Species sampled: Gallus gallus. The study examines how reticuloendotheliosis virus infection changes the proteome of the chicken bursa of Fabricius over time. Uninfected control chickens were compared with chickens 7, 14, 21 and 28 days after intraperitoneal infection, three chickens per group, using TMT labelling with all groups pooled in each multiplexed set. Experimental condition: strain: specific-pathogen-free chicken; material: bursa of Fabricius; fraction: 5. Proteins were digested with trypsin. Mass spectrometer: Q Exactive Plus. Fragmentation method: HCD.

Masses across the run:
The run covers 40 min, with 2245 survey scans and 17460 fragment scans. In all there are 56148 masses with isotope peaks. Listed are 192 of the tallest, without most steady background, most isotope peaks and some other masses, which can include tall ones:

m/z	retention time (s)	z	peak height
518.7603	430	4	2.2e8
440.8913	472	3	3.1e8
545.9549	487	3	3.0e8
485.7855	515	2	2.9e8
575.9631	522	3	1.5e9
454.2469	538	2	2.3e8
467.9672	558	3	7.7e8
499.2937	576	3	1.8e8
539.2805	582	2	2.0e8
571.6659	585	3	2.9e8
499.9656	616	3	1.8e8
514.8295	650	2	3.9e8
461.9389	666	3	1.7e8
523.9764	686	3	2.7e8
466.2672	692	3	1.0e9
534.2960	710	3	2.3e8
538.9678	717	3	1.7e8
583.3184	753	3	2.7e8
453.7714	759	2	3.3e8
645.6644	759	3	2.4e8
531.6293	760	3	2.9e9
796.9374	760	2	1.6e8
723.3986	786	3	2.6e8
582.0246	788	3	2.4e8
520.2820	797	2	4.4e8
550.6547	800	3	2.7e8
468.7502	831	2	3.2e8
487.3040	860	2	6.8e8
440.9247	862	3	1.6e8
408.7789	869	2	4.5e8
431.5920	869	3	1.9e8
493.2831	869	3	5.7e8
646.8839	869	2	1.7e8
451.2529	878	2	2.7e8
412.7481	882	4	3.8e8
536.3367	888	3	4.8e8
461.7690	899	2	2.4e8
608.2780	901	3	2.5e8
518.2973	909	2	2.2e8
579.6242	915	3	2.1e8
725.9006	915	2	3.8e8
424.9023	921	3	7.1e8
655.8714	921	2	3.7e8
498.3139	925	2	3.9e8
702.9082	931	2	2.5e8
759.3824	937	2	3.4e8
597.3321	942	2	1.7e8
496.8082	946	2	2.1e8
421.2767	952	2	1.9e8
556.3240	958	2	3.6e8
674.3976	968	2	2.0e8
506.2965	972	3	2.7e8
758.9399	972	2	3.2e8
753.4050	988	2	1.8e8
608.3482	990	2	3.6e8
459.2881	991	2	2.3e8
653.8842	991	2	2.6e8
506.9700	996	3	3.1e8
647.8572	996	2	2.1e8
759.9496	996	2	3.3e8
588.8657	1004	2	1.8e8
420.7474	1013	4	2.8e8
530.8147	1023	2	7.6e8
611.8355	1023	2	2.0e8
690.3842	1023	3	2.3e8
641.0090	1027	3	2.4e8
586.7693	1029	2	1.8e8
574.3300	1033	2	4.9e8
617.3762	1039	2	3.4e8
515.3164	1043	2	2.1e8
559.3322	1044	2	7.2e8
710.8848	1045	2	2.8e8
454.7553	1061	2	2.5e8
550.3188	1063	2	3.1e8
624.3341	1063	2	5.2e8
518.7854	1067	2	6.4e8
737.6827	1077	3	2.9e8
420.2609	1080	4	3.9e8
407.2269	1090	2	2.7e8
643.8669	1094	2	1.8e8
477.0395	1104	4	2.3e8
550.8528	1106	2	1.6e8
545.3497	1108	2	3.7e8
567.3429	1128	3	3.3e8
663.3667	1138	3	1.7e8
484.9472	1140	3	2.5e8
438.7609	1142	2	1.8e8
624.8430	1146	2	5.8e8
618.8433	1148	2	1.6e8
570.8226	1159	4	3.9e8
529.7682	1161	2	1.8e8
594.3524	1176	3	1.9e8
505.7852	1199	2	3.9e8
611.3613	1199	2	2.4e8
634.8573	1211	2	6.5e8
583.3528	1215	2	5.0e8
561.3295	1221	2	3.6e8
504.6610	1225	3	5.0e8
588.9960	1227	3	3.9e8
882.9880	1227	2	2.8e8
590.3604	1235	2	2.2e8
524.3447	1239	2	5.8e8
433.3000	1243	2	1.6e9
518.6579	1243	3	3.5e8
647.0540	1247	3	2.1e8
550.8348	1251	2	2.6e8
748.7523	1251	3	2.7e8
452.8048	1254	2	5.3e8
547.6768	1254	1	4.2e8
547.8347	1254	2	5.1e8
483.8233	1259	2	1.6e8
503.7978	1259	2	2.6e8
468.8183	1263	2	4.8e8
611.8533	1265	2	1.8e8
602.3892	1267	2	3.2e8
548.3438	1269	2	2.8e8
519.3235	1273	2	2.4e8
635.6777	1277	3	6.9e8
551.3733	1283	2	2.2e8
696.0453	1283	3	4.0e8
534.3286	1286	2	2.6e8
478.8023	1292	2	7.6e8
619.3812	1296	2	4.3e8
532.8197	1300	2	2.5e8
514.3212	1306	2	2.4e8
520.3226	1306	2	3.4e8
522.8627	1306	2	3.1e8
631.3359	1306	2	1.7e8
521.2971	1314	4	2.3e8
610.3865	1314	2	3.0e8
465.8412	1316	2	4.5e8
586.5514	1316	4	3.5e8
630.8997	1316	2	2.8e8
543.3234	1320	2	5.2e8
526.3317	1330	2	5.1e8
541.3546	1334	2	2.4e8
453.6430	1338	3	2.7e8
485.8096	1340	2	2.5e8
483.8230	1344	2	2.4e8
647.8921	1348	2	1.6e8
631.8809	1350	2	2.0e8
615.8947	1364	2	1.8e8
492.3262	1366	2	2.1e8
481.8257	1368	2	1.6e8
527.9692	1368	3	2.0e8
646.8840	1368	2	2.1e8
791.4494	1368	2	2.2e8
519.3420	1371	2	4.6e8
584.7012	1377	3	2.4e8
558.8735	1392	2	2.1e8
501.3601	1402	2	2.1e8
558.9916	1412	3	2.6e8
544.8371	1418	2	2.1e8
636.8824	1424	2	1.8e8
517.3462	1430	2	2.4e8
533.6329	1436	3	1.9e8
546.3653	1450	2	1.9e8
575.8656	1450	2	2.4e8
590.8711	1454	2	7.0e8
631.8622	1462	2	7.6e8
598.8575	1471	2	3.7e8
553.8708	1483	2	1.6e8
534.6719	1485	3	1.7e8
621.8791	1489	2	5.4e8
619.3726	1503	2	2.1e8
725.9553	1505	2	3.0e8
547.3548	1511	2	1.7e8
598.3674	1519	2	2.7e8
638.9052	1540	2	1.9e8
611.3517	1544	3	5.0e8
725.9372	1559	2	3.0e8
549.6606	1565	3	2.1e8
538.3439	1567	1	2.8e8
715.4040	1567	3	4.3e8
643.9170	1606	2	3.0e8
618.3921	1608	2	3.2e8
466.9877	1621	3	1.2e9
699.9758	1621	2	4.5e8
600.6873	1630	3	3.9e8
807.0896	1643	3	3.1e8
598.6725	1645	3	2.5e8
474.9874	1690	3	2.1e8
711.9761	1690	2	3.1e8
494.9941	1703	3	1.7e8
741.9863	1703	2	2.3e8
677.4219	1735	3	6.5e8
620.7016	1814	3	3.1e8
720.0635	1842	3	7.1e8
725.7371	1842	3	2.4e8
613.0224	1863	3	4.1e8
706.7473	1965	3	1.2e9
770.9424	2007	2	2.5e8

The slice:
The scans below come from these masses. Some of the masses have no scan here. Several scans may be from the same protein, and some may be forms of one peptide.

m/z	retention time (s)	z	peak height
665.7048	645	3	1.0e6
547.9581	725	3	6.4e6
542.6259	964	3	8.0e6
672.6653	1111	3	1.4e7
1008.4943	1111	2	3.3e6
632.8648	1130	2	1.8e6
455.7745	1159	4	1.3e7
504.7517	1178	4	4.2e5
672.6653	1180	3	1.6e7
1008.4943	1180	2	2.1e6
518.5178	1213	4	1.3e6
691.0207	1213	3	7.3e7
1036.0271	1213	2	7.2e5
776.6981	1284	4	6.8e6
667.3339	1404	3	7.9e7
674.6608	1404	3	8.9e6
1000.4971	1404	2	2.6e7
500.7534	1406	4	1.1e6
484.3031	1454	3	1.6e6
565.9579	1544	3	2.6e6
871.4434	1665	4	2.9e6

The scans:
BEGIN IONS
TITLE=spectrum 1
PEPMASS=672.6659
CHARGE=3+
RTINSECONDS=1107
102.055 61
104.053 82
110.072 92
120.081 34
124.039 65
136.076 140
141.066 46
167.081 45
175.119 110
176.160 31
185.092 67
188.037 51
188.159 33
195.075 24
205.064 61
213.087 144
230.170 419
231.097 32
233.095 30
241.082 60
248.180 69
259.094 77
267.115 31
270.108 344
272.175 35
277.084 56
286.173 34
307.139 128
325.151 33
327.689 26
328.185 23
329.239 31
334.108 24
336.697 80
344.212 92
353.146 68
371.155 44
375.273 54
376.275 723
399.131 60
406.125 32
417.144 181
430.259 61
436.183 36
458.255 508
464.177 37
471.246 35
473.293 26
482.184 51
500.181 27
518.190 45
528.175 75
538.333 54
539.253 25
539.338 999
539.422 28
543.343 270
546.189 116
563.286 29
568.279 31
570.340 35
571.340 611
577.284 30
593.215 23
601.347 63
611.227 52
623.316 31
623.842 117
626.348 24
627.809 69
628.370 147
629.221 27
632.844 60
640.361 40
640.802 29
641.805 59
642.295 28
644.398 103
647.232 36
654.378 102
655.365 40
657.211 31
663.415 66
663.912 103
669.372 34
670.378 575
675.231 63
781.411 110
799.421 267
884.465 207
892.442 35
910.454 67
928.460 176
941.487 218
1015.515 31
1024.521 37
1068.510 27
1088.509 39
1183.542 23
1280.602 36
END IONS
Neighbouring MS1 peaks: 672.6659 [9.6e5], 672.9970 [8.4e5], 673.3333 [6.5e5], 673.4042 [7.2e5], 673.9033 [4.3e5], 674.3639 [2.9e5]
Candidate peptides:
  [TMT6plex]-NNITPDGM[Oxidation]EEMYK[TMT6plex] (firm)
From: Large ribosomal subunit protein uL18 (RPL5, P22451)
Identified fragments: {"imm(E)": 102.06, "imm(M)": 104.05, "imm(Y)": 136.08, "internal-PD-CO": 185.09, "internal-GM[Oxidation]": 205.06, "internal-PD": 213.09, "tag ion": 230.17, "internal-EE-CO": 231.10, "internal-EE-H2O": 241.08, "internal-EE": 259.09, "internal-PDG": 270.11, "internal-M[Oxidation]E": 277.08, "internal-GM[Oxidation]E": 334.11, "b1": 344.21, "internal-TPDG": 371.16, "y1": 376.28, "internal-M[Oxidation]EE": 406.13, "internal-PDGM[Oxidation]": 417.14, "a2": 430.26, "b2": 458.26, "y2": 539.34, "a3": 543.34, "internal-PDGM[Oxidation]E": 546.19, "b3": 571.34, "b4-H2O": 654.38, "b4-NH3": 655.37, "y3": 670.38, "internal-PDGM[Oxidation]EE": 675.23, "y4-H2O": 781.41, "y4": 799.42, "b6": 884.47, "y5-H2O": 910.45, "y5": 928.46, "b7": 941.49, "b8-CH4SO": 1024.52, "y8-CH4SO": 1183.54, "y9-CH4SO": 1280.60}

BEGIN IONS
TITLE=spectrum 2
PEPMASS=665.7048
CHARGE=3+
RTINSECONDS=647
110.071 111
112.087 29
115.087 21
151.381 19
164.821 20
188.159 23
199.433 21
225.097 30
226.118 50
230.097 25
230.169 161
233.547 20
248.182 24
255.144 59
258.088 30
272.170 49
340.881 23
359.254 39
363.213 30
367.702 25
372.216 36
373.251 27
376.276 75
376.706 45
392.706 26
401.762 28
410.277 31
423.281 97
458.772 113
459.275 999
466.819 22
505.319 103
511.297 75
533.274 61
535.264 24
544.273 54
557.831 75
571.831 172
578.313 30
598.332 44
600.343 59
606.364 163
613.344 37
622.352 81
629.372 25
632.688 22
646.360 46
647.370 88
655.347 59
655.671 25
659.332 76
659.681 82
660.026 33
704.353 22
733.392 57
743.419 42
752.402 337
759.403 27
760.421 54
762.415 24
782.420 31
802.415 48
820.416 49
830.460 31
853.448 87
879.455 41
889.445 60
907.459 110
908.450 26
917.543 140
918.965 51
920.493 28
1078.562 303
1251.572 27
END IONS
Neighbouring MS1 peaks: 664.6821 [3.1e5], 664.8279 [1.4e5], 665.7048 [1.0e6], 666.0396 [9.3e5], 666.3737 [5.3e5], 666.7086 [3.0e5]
Candidate peptides:
  [TMT6plex]-K[TMT6plex]ASGDPQTPGSPAAPR (firm)
From: Growth arrest specific 7 (GAS7, A0A8V1AKU0)
Identified fragments: {"imm(R-NH3)": 112.09, "internal-PQ": 226.12, "tag ion": 230.17, "y2-NH3": 255.14, "y2": 272.17, "y8-H2O++": 367.70, "b3++": 373.25, "y8++": 376.71, "b4++": 401.76, "b5++": 459.28, "y5": 511.30, "b7++": 571.83, "y6": 598.33, "b8-H2O++": 613.34, "b8++": 622.35, "y7": 655.35, "precursor-NH3+++": 660.03, "y8": 752.40, "b12-H2O++": 782.42, "y9": 853.45, "b5": 917.54, "y11": 1078.56}

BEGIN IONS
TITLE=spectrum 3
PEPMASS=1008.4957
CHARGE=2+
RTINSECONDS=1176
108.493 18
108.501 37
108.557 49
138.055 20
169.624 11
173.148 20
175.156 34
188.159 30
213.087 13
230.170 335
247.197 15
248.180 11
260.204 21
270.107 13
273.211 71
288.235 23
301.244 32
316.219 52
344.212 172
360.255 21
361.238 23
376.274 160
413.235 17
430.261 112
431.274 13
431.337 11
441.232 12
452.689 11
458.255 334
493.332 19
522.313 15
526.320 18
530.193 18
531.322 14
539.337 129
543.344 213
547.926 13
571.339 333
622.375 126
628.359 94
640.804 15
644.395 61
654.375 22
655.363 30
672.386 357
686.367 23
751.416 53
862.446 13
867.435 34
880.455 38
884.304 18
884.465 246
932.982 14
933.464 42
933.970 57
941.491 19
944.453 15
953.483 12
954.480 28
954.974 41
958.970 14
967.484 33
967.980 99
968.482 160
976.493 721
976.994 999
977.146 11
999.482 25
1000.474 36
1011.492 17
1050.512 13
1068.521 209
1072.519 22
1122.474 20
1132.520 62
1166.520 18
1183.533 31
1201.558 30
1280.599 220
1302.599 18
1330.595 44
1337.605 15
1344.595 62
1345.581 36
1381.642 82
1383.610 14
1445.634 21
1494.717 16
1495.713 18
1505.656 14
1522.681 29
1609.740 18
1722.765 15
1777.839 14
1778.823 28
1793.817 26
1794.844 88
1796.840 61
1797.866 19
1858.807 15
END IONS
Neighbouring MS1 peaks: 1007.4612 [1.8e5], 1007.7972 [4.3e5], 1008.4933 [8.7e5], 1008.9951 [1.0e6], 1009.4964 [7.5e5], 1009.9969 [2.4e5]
The same neutral mass as scan 1, in a different charge state. A modification may sit on another residue here, which would move the fragments between the two sites. Shared peaks include that scan's b1, b2, b3, b6, b7, y1 and y2.
Candidate peptides:
  [TMT6plex]-NNITPDGMEEM[Oxidation]YK[TMT6plex] (firm)
From: Large ribosomal subunit protein uL18 (RPL5, P22451)
Identified fragments: {"tag ion": 230.17, "internal-PDG": 270.11, "a1": 316.22, "b1": 344.21, "y1": 376.27, "a2": 430.26, "b2-NH3": 441.23, "b2": 458.26, "y2-NH3": 522.31, "internal-PDGME": 530.19, "y2": 539.34, "a3": 543.34, "b3": 571.34, "y3-CH4SO": 622.38, "b4-H2O": 654.38, "b4-NH3": 655.36, "b4": 672.39, "y3": 686.37, "b5-H2O": 751.42, "b6-NH3": 867.44, "y5-CH4SO": 880.46, "b6": 884.47, "b7": 941.49, "y5": 944.45, "precursor-CH4SO++": 976.49, "precursor-CH4SO++ isotope": 976.99, "precursor-H2O++": 999.48, "y6-CH4SO": 1011.49, "y7-CH4SO": 1068.52, "b8": 1072.52, "y7": 1132.52, "b9": 1201.56, "y9-CH4SO": 1280.60, "b10": 1330.60, "y9": 1344.60, "y10-CH4SO": 1381.64, "y10": 1445.63}

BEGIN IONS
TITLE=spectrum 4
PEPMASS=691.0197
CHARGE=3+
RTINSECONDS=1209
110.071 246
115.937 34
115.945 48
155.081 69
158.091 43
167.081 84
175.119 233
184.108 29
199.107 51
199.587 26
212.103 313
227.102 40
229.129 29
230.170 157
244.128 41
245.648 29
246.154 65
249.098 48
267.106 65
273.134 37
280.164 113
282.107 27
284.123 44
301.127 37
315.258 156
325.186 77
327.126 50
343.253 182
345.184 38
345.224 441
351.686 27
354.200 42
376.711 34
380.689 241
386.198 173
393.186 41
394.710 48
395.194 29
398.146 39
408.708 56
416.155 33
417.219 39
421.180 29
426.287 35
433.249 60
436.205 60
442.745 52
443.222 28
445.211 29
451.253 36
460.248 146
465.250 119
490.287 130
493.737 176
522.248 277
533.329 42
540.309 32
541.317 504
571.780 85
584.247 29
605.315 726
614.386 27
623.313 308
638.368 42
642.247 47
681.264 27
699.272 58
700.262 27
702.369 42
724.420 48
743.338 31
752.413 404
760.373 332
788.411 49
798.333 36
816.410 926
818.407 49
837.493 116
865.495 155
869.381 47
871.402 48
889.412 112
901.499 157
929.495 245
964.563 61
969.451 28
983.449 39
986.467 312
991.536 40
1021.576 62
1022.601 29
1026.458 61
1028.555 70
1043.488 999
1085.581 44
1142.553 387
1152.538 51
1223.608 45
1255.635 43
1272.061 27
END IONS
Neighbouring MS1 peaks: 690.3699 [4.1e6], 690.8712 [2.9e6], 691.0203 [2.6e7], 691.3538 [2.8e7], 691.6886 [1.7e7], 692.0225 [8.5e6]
Candidate peptides:
  [TMT6plex]-IM[Oxidation]DPNIVGPEHYDVAR (firm)
From: ATP synthase F(1) complex catalytic subunit beta, mitochondrial (ATP5F1B, Q5ZLC5)
Identified fragments: {"imm(H)": 110.07, "internal-GP": 155.08, "y1-NH3": 158.09, "y1": 175.12, "internal-PN-CO": 184.11, "internal-PE-CO": 199.11, "internal-PN": 212.10, "internal-PE": 227.10, "y2-NH3": 229.13, "tag ion": 230.17, "y2": 246.15, "internal-EH-H2O": 249.10, "internal-EH": 267.11, "internal-HY-CO": 273.13, "internal-GPE": 284.12, "internal-HY": 301.13, "a1": 315.26, "internal-PNI": 325.19, "internal-DPN": 327.13, "b1": 343.25, "y3": 345.22, "y6++": 380.69, "internal-HYD": 416.16, "internal-GPEH": 421.18, "b2-CH4SO": 426.29, "y7-H2O++": 436.21, "y4-NH3": 443.22, "y7++": 445.21, "y4": 460.25, "b2": 490.29, "y8++": 493.74, "y9++": 522.25, "b3-CH4SO": 541.32, "y10++": 571.78, "b3": 605.32, "y5": 623.31, "b4-CH4SO": 638.37, "internal-PEHYD": 642.25, "b4": 702.37, "y6-NH3": 743.34, "b5-CH4SO": 752.41, "y6": 760.37, "a5": 788.41, "b5": 816.41, "b6-CH4SO": 865.50, "y7-H2O": 871.40, "y7": 889.41, "a6": 901.50, "b6": 929.50, "b7-CH4SO": 964.56, "y8": 986.47, "y9-NH3": 1026.46, "b7": 1028.56, "y9": 1043.49, "b8": 1085.58, "y10": 1142.55, "y11": 1255.64}

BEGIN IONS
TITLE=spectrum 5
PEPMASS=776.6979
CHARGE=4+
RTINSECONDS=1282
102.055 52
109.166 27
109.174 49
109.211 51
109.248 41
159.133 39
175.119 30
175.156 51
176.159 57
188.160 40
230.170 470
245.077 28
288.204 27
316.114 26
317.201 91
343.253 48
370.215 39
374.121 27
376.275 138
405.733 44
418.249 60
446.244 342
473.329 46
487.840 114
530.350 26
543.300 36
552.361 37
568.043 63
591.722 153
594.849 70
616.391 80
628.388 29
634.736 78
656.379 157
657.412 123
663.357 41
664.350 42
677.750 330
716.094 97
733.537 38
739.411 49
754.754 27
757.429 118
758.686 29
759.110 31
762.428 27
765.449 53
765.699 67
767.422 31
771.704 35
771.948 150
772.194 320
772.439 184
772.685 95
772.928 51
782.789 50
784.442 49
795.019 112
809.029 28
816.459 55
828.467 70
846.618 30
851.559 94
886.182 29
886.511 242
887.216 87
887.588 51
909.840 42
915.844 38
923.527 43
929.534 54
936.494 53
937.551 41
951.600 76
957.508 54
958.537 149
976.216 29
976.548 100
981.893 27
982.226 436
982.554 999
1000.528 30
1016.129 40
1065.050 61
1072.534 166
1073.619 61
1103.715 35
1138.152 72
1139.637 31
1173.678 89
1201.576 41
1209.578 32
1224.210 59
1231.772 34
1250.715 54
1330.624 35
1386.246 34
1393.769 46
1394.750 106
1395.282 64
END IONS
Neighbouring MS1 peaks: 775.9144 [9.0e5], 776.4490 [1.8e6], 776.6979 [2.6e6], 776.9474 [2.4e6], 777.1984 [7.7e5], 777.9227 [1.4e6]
Candidate peptides:
  [TMT6plex]-SEPLTAEDEEALK[TMT6plex]QEQLK[TMT6plex]K[TMT6plex] with an M+1 precursor (firm)
From: Bromodomain adjacent to zinc finger domain protein 1A (BAZ1A, A0A8V0XR86)
Identified fragments: {"imm(E)": 102.06, "tag ion": 230.17, "internal-ED": 245.08, "internal-AED": 316.11, "b1": 317.20, "internal-EDE": 374.12, "y1": 376.28, "a2": 418.25, "b2": 446.24, "y4++": 487.84, "y7+++": 530.35, "b3": 543.30, "y5++": 552.36, "y8+++": 568.04, "y9+++": 591.72, "y6++": 616.39, "a4": 628.39, "y10+++": 634.74, "b4": 656.38, "y11+++": 677.75, "y12+++": 716.09, "y2": 733.54, "b5-H2O": 739.41, "b5": 757.43, "y13+++": 759.11, "precursor-H2O++++": 771.95, "precursor-NH3++++": 772.19, "precursor-NH3++++ isotope": 772.44, "precursor-NH3++++ 2nd isotope": 772.69, "y14+++": 782.79, "y7++": 795.02, "y15+++": 816.46, "b6": 828.47, "y3": 846.62, "y8++": 851.56, "y17+++": 886.51, "b18+++": 909.84, "y18+++": 929.53, "b13++": 936.49, "y10++": 951.60, "b7": 957.51, "b14++": 1000.53, "y11++": 1016.13, "b15++": 1065.05, "b8": 1072.53, "y5": 1103.72, "y13++": 1138.15, "y14++": 1173.68, "b9": 1201.58, "y15++": 1224.21, "y6": 1231.77, "b10": 1330.62}

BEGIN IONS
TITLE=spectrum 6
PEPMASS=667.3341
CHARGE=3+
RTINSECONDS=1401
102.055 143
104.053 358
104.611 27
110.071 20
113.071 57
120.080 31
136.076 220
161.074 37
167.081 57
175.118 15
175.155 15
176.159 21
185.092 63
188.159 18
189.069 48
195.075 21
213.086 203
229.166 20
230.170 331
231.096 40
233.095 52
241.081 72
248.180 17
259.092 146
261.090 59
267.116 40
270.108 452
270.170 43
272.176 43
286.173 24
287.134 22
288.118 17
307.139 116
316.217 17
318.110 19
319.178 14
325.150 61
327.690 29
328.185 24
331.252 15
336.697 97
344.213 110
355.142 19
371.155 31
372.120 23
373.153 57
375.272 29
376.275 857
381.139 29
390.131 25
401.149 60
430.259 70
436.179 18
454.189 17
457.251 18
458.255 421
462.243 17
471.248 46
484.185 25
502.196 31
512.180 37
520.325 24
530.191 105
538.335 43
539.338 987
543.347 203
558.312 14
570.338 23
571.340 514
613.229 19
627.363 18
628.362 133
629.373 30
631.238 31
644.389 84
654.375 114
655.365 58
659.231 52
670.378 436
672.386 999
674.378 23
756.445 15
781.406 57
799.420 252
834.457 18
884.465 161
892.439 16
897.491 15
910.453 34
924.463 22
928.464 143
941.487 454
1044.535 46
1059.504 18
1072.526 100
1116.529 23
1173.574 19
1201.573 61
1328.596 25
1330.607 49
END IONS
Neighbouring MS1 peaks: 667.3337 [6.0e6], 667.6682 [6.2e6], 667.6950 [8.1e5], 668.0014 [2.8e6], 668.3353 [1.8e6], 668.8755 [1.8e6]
Compared with scan 1, the neutral mass is about 16.00 Da lighter. The peaks in common include scan 1's b3, b6, b7, y1, y2, y3, y4 and y5.
Candidate peptides:
  [TMT6plex]-NNITPDGMEEMYK[TMT6plex] (firm)
From: Large ribosomal subunit protein uL18 (RPL5, P22451)
Identified fragments: {"imm(E)": 102.06, "imm(M)": 104.05, "imm(Y)": 136.08, "internal-GM-CO": 161.07, "internal-PD-CO": 185.09, "internal-GM": 189.07, "internal-PD": 213.09, "tag ion": 230.17, "internal-EE-CO": 231.10, "internal-ME-CO": 233.10, "internal-EE-H2O": 241.08, "internal-EE": 259.09, "internal-ME": 261.09, "internal-PDG": 270.11, "y2++": 270.17, "a1": 316.22, "internal-GME": 318.11, "b1": 344.21, "internal-TPDG": 371.16, "internal-MEE-H2O": 372.12, "y1": 376.28, "internal-MEE": 390.13, "internal-PDGM": 401.15, "a2": 430.26, "b2": 458.26, "internal-PDGME": 530.19, "y2": 539.34, "a3": 543.35, "b3": 571.34, "a4": 644.39, "b4-H2O": 654.38, "b4-NH3": 655.37, "internal-PDGMEE": 659.23, "y3": 670.38, "b4": 672.39, "y4-H2O": 781.41, "y4": 799.42, "b6": 884.47, "y5-H2O": 910.45, "b7-NH3": 924.46, "y5": 928.46, "b7": 941.49, "a8": 1044.54, "y6": 1059.50, "b8": 1072.53, "y7": 1116.53, "a9": 1173.57, "b9": 1201.57, "y9": 1328.60, "b10": 1330.61}

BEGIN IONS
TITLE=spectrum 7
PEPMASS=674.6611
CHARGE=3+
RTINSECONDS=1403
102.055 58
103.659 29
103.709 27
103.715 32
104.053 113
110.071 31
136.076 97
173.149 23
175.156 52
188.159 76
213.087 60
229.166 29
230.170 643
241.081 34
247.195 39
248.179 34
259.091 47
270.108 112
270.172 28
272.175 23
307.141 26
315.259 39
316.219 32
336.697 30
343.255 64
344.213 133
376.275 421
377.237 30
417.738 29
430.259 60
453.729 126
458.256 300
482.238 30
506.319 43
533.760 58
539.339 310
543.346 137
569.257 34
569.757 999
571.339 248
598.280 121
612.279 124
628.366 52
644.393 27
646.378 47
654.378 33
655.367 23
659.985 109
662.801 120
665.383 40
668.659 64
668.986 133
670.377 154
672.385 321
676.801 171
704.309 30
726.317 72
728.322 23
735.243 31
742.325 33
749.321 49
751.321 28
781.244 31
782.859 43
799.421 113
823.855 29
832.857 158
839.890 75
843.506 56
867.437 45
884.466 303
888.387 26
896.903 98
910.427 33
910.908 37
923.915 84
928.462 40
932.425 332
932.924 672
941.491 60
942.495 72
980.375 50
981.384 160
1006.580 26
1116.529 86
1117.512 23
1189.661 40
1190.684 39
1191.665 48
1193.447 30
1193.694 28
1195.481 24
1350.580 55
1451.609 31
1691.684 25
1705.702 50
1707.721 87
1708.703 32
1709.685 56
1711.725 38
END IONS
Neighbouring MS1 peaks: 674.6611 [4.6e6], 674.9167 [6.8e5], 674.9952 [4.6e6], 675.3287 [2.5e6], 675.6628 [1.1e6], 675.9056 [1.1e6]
Candidate peptides: none found

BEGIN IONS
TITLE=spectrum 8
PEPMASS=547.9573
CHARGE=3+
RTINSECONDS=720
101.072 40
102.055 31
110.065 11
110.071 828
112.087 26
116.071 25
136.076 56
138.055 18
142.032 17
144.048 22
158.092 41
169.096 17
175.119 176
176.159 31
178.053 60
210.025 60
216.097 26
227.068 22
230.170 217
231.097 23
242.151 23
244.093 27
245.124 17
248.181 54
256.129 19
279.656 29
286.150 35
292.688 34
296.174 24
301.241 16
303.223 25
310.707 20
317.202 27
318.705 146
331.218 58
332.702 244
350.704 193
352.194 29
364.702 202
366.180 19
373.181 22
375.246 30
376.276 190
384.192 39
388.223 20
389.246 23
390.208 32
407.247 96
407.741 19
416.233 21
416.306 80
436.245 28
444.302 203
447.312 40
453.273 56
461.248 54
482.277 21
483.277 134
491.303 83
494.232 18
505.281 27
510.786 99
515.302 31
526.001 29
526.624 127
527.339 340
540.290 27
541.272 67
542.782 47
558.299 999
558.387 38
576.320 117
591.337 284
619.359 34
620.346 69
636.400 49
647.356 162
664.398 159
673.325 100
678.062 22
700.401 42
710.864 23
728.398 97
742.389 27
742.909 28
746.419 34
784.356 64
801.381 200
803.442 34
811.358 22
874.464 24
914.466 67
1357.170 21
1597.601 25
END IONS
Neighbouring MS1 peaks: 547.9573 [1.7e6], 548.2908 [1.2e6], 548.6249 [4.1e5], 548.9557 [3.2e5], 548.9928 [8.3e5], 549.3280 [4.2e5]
Candidate peptides:
  [TMT6plex]-TIM[Oxidation]HIQDPASQR (firm)
From: NAD kinase (RCJMB04_9i6, Q5F3R0)
Identified fragments: {"imm(Q)": 101.07, "imm(H)": 110.07, "imm(R-NH3)": 112.09, "y1-NH3": 158.09, "internal-PA": 169.10, "y1": 175.12, "internal-SQ": 216.10, "tag ion": 230.17, "internal-IQ": 242.15, "internal-QD": 244.09, "internal-PAS": 256.13, "y5++": 279.66, "y2-NH3": 286.15, "a1": 303.22, "b1": 331.22, "b4++": 364.70, "y3-NH3": 373.18, "y3": 390.21, "a2": 416.31, "b2": 444.30, "y4": 461.25, "internal-HIQD": 494.23, "precursor-CH4SO+++": 526.62, "b3-CH4SO": 527.34, "y5-H2O": 540.29, "y5-NH3": 541.27, "b7++": 542.78, "y5": 558.30, "b3": 591.34, "b4-CH4SO": 664.40, "y6": 673.33, "a4": 700.40, "b4": 728.40, "y7-NH3": 784.36, "y7": 801.38, "y8": 914.47}
Apparently also in the isolation window: [TMT6plex]-STSAAVGAM[Oxidation]EDK[TMT6plex] [z=3] - y1 376.28, y2 491.30, b3 505.28, b4 576.32, y3 620.35, b5 647.36, b6 746.42, b7 803.44

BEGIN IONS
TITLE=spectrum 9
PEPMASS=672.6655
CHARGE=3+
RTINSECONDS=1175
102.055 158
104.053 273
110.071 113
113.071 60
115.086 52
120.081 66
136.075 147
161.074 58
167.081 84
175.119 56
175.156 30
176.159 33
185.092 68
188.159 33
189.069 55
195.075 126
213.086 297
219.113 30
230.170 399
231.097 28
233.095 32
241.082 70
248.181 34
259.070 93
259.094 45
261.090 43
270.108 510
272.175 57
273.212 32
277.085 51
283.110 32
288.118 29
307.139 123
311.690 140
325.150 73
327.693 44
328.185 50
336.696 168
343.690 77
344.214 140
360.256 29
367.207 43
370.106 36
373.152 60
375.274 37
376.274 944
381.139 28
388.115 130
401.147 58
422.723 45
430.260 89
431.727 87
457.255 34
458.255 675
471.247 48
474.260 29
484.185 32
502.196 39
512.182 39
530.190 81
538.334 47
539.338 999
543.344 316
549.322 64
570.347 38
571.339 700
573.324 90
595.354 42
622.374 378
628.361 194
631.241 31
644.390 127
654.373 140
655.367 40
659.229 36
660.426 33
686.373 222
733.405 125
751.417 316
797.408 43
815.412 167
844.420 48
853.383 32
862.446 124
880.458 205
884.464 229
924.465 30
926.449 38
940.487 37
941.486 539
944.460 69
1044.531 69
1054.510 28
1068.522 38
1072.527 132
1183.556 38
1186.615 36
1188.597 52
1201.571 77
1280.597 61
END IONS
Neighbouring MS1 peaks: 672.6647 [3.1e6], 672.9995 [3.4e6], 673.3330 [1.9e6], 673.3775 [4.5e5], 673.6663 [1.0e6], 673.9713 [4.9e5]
Same precursor as scan 1. A modification may sit on another residue here, which would move the fragments between the two sites. Recurring here: scan 1's b1, b2, b3, b6, b7, y1 and y2.
Candidate peptides:
  [TMT6plex]-NNITPDGMEEM[Oxidation]YK[TMT6plex] (firm)
From: Large ribosomal subunit protein uL18 (RPL5, P22451)
Identified fragments: {"imm(E)": 102.06, "imm(M)": 104.05, "imm(Y)": 136.08, "internal-GM-CO": 161.07, "internal-PD-CO": 185.09, "internal-GM": 189.07, "internal-PD": 213.09, "tag ion": 230.17, "internal-EE-CO": 231.10, "internal-ME-CO": 233.10, "internal-EE-H2O": 241.08, "internal-EE": 259.09, "internal-ME": 261.09, "internal-PDG": 270.11, "internal-EM[Oxidation]": 277.09, "y3-CH4SO++": 311.69, "y3++": 343.69, "b1": 344.21, "y1": 376.27, "internal-PDGM": 401.15, "a2": 430.26, "b2": 458.26, "internal-PDGME": 530.19, "y2": 539.34, "a3": 543.34, "b3": 571.34, "y3-CH4SO": 622.37, "b4-H2O": 654.37, "internal-PDGMEE": 659.23, "y3": 686.37, "y4-CH4SO": 751.42, "y4-H2O": 797.41, "y4": 815.41, "y5-CH4SO": 880.46, "b6": 884.46, "b7-NH3": 924.47, "y5-H2O": 926.45, "b7": 941.49, "y5": 944.46, "a8": 1044.53, "b8-H2O": 1054.51, "y7-CH4SO": 1068.52, "b8": 1072.53, "b9-H2O": 1183.56, "b9": 1201.57, "y9-CH4SO": 1280.60}

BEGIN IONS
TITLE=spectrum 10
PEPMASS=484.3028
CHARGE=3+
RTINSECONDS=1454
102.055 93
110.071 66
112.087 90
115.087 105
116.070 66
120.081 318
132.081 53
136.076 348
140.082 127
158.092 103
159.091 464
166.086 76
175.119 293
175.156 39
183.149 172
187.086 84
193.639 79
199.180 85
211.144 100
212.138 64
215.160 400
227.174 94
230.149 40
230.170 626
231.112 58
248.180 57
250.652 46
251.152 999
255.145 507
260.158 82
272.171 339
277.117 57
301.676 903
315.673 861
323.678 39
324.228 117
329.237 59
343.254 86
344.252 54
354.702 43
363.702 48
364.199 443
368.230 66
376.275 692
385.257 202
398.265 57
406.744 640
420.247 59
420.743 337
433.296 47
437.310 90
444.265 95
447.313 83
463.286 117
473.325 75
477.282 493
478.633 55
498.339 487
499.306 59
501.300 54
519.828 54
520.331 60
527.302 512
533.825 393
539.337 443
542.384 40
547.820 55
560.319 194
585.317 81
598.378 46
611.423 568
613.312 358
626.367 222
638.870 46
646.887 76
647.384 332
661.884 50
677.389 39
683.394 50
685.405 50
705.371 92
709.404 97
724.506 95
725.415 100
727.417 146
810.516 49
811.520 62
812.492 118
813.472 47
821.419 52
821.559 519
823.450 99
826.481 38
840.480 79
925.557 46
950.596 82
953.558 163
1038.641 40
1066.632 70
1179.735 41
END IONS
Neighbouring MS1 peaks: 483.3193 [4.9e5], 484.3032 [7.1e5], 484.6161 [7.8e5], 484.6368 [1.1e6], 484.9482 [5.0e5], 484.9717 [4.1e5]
Candidate peptides:
  [TMT6plex]-RDEPILLLPR (firm)
From: Short chain dehydrogenase/reductase family 16C, member 5 (SDR16C5, A0A8V0XIB1)
Identified fragments: {"imm(E)": 102.06, "imm(R-NH3)": 112.09, "y1-NH3": 158.09, "y1": 175.12, "internal-PI-CO": 183.15, "b1++": 193.64, "internal-IL-CO": 199.18, "internal-PI": 211.14, "internal-IL": 227.17, "tag ion": 230.17, "b2++": 251.15, "y2-NH3": 255.15, "y2": 272.17, "b3++": 315.67, "internal-PIL": 324.23, "b4++": 364.20, "y3-NH3": 368.23, "y3": 385.26, "b5++": 420.74, "internal-PILL": 437.31, "b6++": 477.28, "y4": 498.34, "b2": 501.30, "b7++": 533.83, "y5": 611.42, "b3-NH3": 613.31, "y6": 724.51, "y7": 821.56, "b5-NH3": 823.45, "b5": 840.48, "y8": 950.60, "b6": 953.56, "b8": 1179.74}

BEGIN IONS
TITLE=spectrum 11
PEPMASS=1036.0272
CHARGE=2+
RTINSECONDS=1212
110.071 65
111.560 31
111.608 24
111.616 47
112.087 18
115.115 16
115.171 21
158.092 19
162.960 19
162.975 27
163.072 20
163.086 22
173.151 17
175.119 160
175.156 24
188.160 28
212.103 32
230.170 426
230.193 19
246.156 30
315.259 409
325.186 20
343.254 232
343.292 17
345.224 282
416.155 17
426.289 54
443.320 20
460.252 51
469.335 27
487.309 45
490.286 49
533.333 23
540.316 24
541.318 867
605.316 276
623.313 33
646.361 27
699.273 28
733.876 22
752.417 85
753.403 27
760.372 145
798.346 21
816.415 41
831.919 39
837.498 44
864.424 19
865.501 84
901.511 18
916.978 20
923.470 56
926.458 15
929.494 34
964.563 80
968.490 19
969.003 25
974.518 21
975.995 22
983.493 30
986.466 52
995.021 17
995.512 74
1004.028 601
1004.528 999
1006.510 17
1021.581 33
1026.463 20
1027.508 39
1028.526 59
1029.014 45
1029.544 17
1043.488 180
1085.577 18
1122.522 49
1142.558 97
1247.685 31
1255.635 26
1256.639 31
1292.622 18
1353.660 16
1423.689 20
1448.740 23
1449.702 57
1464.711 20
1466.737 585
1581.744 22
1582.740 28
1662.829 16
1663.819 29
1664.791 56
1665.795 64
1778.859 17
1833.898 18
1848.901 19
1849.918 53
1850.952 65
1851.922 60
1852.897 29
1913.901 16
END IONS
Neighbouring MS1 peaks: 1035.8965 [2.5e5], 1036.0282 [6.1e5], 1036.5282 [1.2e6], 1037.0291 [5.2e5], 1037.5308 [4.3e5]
The same neutral mass as scan 4, in a different charge state and at about the same time. Shared peaks include that scan's y3, y4, y5, y6, y8, y9, y10 and y11.
Candidate peptides:
  [TMT6plex]-IM[Oxidation]DPNIVGPEHYDVAR (firm)
From: ATP synthase F(1) complex catalytic subunit beta, mitochondrial (ATP5F1B, Q5ZLC5)
Identified fragments: {"imm(H)": 110.07, "imm(R-NH3)": 112.09, "y1-NH3": 158.09, "y1": 175.12, "tag ion": 230.17, "y2": 246.16, "a1": 315.26, "internal-PNI": 325.19, "b1": 343.25, "y3": 345.22, "internal-HYD": 416.16, "b2-CH4SO": 426.29, "y4": 460.25, "b2": 490.29, "b3-CH4SO": 541.32, "b3": 605.32, "y5": 623.31, "y13++": 733.88, "b5-CH4SO": 752.42, "y6": 760.37, "b5": 816.42, "b6-CH4SO": 865.50, "b6": 929.49, "b7-CH4SO": 964.56, "y8": 986.47, "precursor-CH4SO++": 1004.03, "precursor-CH4SO++ isotope": 1004.53, "b8-CH4SO": 1021.58, "y9-NH3": 1026.46, "precursor-NH3++": 1027.51, "y9": 1043.49, "b8": 1085.58, "y10": 1142.56, "b10-CH4SO": 1247.69, "y11": 1255.64, "y11 isotope": 1256.64, "b11": 1448.74, "y13-NH3": 1449.70, "y13": 1466.74, "b13-CH4SO": 1662.83, "b13-CH4SO isotope": 1663.82, "y15-CH4SO": 1664.79, "y15-CH4SO isotope": 1665.80}

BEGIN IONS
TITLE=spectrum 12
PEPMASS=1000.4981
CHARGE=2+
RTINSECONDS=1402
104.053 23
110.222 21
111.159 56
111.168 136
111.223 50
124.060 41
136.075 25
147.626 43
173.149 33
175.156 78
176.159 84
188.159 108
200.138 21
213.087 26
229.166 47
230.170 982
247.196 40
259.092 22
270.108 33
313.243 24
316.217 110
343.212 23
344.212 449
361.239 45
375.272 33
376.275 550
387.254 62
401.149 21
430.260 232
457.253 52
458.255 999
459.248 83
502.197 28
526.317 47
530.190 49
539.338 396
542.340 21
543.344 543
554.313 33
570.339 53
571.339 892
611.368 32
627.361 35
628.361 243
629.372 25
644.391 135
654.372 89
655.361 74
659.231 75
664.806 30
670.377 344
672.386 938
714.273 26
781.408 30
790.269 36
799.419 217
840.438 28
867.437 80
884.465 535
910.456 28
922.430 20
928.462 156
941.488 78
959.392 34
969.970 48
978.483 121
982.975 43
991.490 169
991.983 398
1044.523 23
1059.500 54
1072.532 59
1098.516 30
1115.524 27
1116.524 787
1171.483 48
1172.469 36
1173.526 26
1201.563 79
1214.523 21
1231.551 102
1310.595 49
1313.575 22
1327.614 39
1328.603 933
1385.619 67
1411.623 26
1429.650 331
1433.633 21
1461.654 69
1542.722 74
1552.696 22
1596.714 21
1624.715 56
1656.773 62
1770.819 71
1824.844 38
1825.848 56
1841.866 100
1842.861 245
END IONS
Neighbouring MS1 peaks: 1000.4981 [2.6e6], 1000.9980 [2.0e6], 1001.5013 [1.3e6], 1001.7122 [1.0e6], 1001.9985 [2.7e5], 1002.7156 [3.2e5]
Same neutral mass as scan 6, in a different charge state and at about the same time. The peaks in common include scan 6's y1, y2, y3, y4, y5, y6, y7 and y9.
Candidate peptides:
  [TMT6plex]-NNITPDGMEEMYK[TMT6plex] (firm)
From: Large ribosomal subunit protein uL18 (RPL5, P22451)
Identified fragments: {"imm(M)": 104.05, "imm(Y)": 136.08, "internal-PD": 213.09, "tag ion": 230.17, "internal-EE": 259.09, "internal-PDG": 270.11, "a1": 316.22, "b1": 344.21, "y1": 376.28, "internal-PDGM": 401.15, "a2": 430.26, "b2": 458.26, "internal-PDGME": 530.19, "y2": 539.34, "a3": 543.34, "b3-NH3": 554.31, "b3": 571.34, "a4": 644.39, "b4-H2O": 654.37, "b4-NH3": 655.36, "internal-PDGMEE": 659.23, "y9++": 664.81, "y3": 670.38, "b4": 672.39, "y4-H2O": 781.41, "y4": 799.42, "b6-NH3": 867.44, "b6": 884.47, "y5-H2O": 910.46, "y5": 928.46, "b7": 941.49, "precursor-H2O++": 991.49, "precursor-NH3++": 991.98, "y6": 1059.50, "b8": 1072.53, "y7-H2O": 1098.52, "y7": 1116.52, "b9": 1201.56, "y8-NH3": 1214.52, "y8": 1231.55, "y9-H2O": 1310.60, "b10-NH3": 1313.58, "y9": 1328.60, "y10": 1429.65, "b11": 1461.65, "y11": 1542.72, "a12": 1596.71, "b12": 1624.72, "y12": 1656.77}

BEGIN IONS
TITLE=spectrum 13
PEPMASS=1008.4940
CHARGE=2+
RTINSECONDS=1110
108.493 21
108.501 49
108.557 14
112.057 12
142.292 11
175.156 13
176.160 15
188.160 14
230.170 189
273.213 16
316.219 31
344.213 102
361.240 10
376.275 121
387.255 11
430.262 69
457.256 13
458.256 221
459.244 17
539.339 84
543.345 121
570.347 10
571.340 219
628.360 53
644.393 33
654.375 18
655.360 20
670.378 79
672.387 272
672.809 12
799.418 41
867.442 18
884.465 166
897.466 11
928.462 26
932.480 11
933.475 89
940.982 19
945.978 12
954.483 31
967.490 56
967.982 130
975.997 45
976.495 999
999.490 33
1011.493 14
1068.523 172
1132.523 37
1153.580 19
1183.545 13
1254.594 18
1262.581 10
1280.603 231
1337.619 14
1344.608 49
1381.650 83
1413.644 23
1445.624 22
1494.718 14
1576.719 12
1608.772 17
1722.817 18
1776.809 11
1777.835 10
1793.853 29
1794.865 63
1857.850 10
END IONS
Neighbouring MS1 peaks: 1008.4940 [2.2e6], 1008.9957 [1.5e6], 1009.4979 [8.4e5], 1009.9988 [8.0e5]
The same neutral mass as scan 9, in a different charge state. A modification may sit on another residue here, which would move the fragments between the two sites. Recurring here: that scan's b1, b2, b3, b6, y1 and y2.
Candidate peptides:
  [TMT6plex]-NNITPDGM[Oxidation]EEMYK[TMT6plex] (firm)
From: Large ribosomal subunit protein uL18 (RPL5, P22451)
Identified fragments: {"tag ion": 230.17, "a1": 316.22, "b1": 344.21, "y1": 376.28, "a2": 430.26, "b2": 458.26, "y2": 539.34, "a3": 543.35, "b3": 571.34, "a4": 644.39, "b4-H2O": 654.38, "b4-NH3": 655.36, "y3": 670.38, "b4": 672.39, "y9++": 672.81, "y4": 799.42, "b6-NH3": 867.44, "b6": 884.47, "y5": 928.46, "precursor-CH4SO++": 976.50, "precursor-H2O++": 999.49, "y7-CH4SO": 1068.52, "y7": 1132.52, "y8-CH4SO": 1183.55, "y9-CH4SO": 1280.60, "y9": 1344.61, "y10-CH4SO": 1381.65, "b11-CH4SO": 1413.64, "b12-CH4SO": 1576.72, "y12-CH4SO": 1608.77}

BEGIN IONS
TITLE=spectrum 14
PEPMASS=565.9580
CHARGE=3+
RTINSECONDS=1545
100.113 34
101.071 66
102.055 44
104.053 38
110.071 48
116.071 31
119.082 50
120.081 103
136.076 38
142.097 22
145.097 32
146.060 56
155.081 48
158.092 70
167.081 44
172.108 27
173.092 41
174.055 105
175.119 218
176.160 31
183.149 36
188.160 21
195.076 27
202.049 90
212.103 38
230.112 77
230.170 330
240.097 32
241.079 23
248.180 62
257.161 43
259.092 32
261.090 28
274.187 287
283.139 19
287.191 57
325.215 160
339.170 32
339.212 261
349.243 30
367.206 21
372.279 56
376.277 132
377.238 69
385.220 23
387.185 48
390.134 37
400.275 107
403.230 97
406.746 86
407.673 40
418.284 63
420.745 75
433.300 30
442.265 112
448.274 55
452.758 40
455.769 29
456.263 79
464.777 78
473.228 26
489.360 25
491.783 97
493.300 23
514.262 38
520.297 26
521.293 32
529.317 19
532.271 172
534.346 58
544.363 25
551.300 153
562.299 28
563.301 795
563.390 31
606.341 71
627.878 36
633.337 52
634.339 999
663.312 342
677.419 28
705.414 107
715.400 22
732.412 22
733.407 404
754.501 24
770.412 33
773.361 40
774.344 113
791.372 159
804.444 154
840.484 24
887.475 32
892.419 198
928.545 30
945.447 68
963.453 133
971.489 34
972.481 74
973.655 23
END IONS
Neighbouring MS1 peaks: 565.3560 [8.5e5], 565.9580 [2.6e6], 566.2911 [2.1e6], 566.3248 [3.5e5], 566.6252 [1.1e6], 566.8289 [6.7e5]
Candidate peptides:
  [TMT6plex]-FADAVATQMEEVR (firm)
From: Rho GTPase activating protein 30 (LOC101749378, A0A8V1AGK1)
Identified fragments: {"imm(Q)": 101.07, "imm(E)": 102.06, "imm(M)": 104.05, "imm(F)": 120.08, "internal-AT-CO": 145.10, "internal-AT-H2O": 155.08, "y1-NH3": 158.09, "internal-AT": 173.09, "y1": 175.12, "internal-TQ-H2O": 212.10, "internal-TQ": 230.11, "tag ion": 230.17, "internal-EE-H2O": 241.08, "y2-NH3": 257.16, "internal-EE": 259.09, "internal-ME": 261.09, "y2": 274.19, "a1": 349.24, "b1": 377.24, "y3-H2O": 385.22, "y6-H2O++": 387.19, "internal-MEE": 390.13, "y3": 403.23, "b2": 448.27, "y8-H2O++": 473.23, "y4-H2O": 514.26, "y4": 532.27, "b3": 563.30, "a4": 606.34, "b4": 634.34, "y5": 663.31, "a5": 705.41, "b5-H2O": 715.40, "b5": 733.41, "y6-H2O": 773.36, "y6-NH3": 774.34, "y6": 791.37, "b6": 804.44, "b7-H2O": 887.48, "y7": 892.42, "y8-H2O": 945.45, "y8": 963.45}

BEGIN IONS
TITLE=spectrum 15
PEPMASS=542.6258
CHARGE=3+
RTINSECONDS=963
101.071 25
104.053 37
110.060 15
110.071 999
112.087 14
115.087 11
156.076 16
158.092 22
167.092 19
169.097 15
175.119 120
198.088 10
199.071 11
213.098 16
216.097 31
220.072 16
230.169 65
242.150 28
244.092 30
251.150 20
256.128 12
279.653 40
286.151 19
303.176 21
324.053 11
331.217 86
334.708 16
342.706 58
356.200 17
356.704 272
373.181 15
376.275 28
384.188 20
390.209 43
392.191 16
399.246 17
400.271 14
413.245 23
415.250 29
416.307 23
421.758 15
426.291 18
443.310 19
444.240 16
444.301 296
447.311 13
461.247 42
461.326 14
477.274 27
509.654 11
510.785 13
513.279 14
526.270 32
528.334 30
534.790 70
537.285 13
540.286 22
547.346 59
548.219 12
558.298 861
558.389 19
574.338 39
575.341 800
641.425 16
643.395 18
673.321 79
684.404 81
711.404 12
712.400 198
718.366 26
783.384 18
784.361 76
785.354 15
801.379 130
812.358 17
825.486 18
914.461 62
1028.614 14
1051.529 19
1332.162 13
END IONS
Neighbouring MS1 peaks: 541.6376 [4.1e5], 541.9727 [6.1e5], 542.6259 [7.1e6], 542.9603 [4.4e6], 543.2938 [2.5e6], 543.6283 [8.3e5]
Relative to scan 8, this peptide measures about 15.99 Da lighter. Shared peaks include that scan's y1, y3, y4, y5, y5++, y6, y7 and y8. Moved by the same mass, divided by the ion's charge: that scan's b3 to 575.34, b4 to 712.40, b4++ to 356.70, b7++ to 534.79.
Candidate peptides:
  [TMT6plex]-TIMHIQDPASQR (firm)
From: NAD kinase (RCJMB04_9i6, Q5F3R0)
Identified fragments: {"imm(Q)": 101.07, "imm(M)": 104.05, "imm(H)": 110.07, "imm(R-NH3)": 112.09, "y1-NH3": 158.09, "internal-PA": 169.10, "y1": 175.12, "internal-SQ-H2O": 198.09, "internal-SQ": 216.10, "tag ion": 230.17, "internal-IQ": 242.15, "internal-QD": 244.09, "internal-HI": 251.15, "internal-PAS": 256.13, "y5++": 279.65, "y2-NH3": 286.15, "y2": 303.18, "b1": 331.22, "b4++": 356.70, "y3-NH3": 373.18, "internal-PASQ": 384.19, "y3": 390.21, "y7-H2O++": 392.19, "b5++": 413.25, "a2": 416.31, "b2-H2O": 426.29, "b2": 444.30, "y4": 461.25, "b6++": 477.27, "y9++": 526.27, "b7++": 534.79, "y5-H2O": 540.29, "a3": 547.35, "y5": 558.30, "b3": 575.34, "y6": 673.32, "a4": 684.40, "b4": 712.40, "y7-NH3": 784.36, "y7": 801.38, "b5": 825.49, "y8": 914.46, "y9": 1051.53}

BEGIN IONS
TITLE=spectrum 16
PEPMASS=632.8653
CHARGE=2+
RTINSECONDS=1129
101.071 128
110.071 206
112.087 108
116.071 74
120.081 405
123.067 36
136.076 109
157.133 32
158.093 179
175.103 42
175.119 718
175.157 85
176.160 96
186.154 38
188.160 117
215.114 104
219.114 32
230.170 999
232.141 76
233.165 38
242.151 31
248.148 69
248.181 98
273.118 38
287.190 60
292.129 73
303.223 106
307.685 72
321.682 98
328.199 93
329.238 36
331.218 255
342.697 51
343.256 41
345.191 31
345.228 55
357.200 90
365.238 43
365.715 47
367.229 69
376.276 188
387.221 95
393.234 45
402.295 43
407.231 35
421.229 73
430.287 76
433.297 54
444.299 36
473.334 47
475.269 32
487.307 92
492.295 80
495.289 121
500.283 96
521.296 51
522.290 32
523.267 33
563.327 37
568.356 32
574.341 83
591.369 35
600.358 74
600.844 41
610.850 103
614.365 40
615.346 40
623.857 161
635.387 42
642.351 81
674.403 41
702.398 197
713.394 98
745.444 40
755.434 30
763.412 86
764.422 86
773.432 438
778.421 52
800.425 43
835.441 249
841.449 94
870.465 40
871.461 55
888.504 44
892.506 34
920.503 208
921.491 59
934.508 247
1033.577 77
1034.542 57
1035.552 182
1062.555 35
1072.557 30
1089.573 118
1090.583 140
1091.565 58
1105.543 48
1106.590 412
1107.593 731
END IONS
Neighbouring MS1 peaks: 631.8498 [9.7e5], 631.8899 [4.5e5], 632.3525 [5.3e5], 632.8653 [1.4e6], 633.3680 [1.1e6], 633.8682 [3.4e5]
Candidate peptides:
  [TMT6plex]-TVGSQAFLGR (firm)
From: DNA-binding protein SMUBP-2 (IGHMBP2, E1BY42)
Identified fragments: {"imm(Q)": 101.07, "imm(R-NH3)": 112.09, "imm(F)": 120.08, "y1-NH3": 158.09, "y1": 175.12, "y2-NH3": 215.11, "tag ion": 230.17, "y2": 232.14, "internal-GSQ": 273.12, "a1": 303.22, "y3-NH3": 328.20, "b1": 331.22, "y3": 345.23, "a2": 402.30, "b2": 430.29, "y4-NH3": 475.27, "b3": 487.31, "y4": 492.30, "y5": 563.33, "b4": 574.34, "precursor-H2O++": 623.86, "a5": 674.40, "b5": 702.40, "a6": 745.44, "b6-H2O": 755.43, "b6": 773.43, "y7": 778.42, "y8": 835.44, "a7": 892.51, "b7": 920.50, "y9": 934.51, "b8": 1033.58}

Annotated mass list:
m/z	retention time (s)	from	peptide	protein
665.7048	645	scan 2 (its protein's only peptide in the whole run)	[TMT6plex]-K[TMT6plex]ASGDPQTPGSPAAPR	GAS7 (rests on one peptide)
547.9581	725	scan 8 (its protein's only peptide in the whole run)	[TMT6plex]-TIM[Oxidation]HIQDPASQR	NAD kinase (Q5F3R0) (rests on one peptide)
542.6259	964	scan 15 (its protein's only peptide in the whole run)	[TMT6plex]-TIMHIQDPASQR	NAD kinase (Q5F3R0) (rests on one peptide)
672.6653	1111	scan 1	[TMT6plex]-NNITPDGM[Oxidation]EEMYK[TMT6plex]	RPL5
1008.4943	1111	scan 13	[TMT6plex]-NNITPDGM[Oxidation]EEMYK[TMT6plex]	RPL5
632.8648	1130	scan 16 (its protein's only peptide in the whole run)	[TMT6plex]-TVGSQAFLGR	IGHMBP2 (rests on one peptide)
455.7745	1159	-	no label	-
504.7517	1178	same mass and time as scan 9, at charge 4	[TMT6plex]-NNITPDGMEEM[Oxidation]YK[TMT6plex]	RPL5
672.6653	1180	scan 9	[TMT6plex]-NNITPDGMEEM[Oxidation]YK[TMT6plex]	RPL5
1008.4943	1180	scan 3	[TMT6plex]-NNITPDGMEEM[Oxidation]YK[TMT6plex]	RPL5
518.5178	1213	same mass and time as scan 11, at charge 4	[TMT6plex]-IM[Oxidation]DPNIVGPEHYDVAR	ATP5F1B
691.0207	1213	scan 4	[TMT6plex]-IM[Oxidation]DPNIVGPEHYDVAR	ATP5F1B
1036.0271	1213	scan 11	[TMT6plex]-IM[Oxidation]DPNIVGPEHYDVAR	ATP5F1B
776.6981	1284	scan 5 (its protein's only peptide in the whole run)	[TMT6plex]-SEPLTAEDEEALK[TMT6plex]QEQLK[TMT6plex]K[TMT6plex] with an M+1 precursor	BAZ1A (rests on one peptide)
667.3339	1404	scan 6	[TMT6plex]-NNITPDGMEEMYK[TMT6plex]	RPL5
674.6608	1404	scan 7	no label	-
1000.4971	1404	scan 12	[TMT6plex]-NNITPDGMEEMYK[TMT6plex]	RPL5
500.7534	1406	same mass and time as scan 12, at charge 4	[TMT6plex]-NNITPDGMEEMYK[TMT6plex]	RPL5
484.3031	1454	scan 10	[TMT6plex]-RDEPILLLPR	SDR16C5
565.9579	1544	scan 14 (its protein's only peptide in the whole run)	[TMT6plex]-FADAVATQMEEVR	Rho GTPase activating protein 30 (A0A8V1AGK1) (rests on one peptide)
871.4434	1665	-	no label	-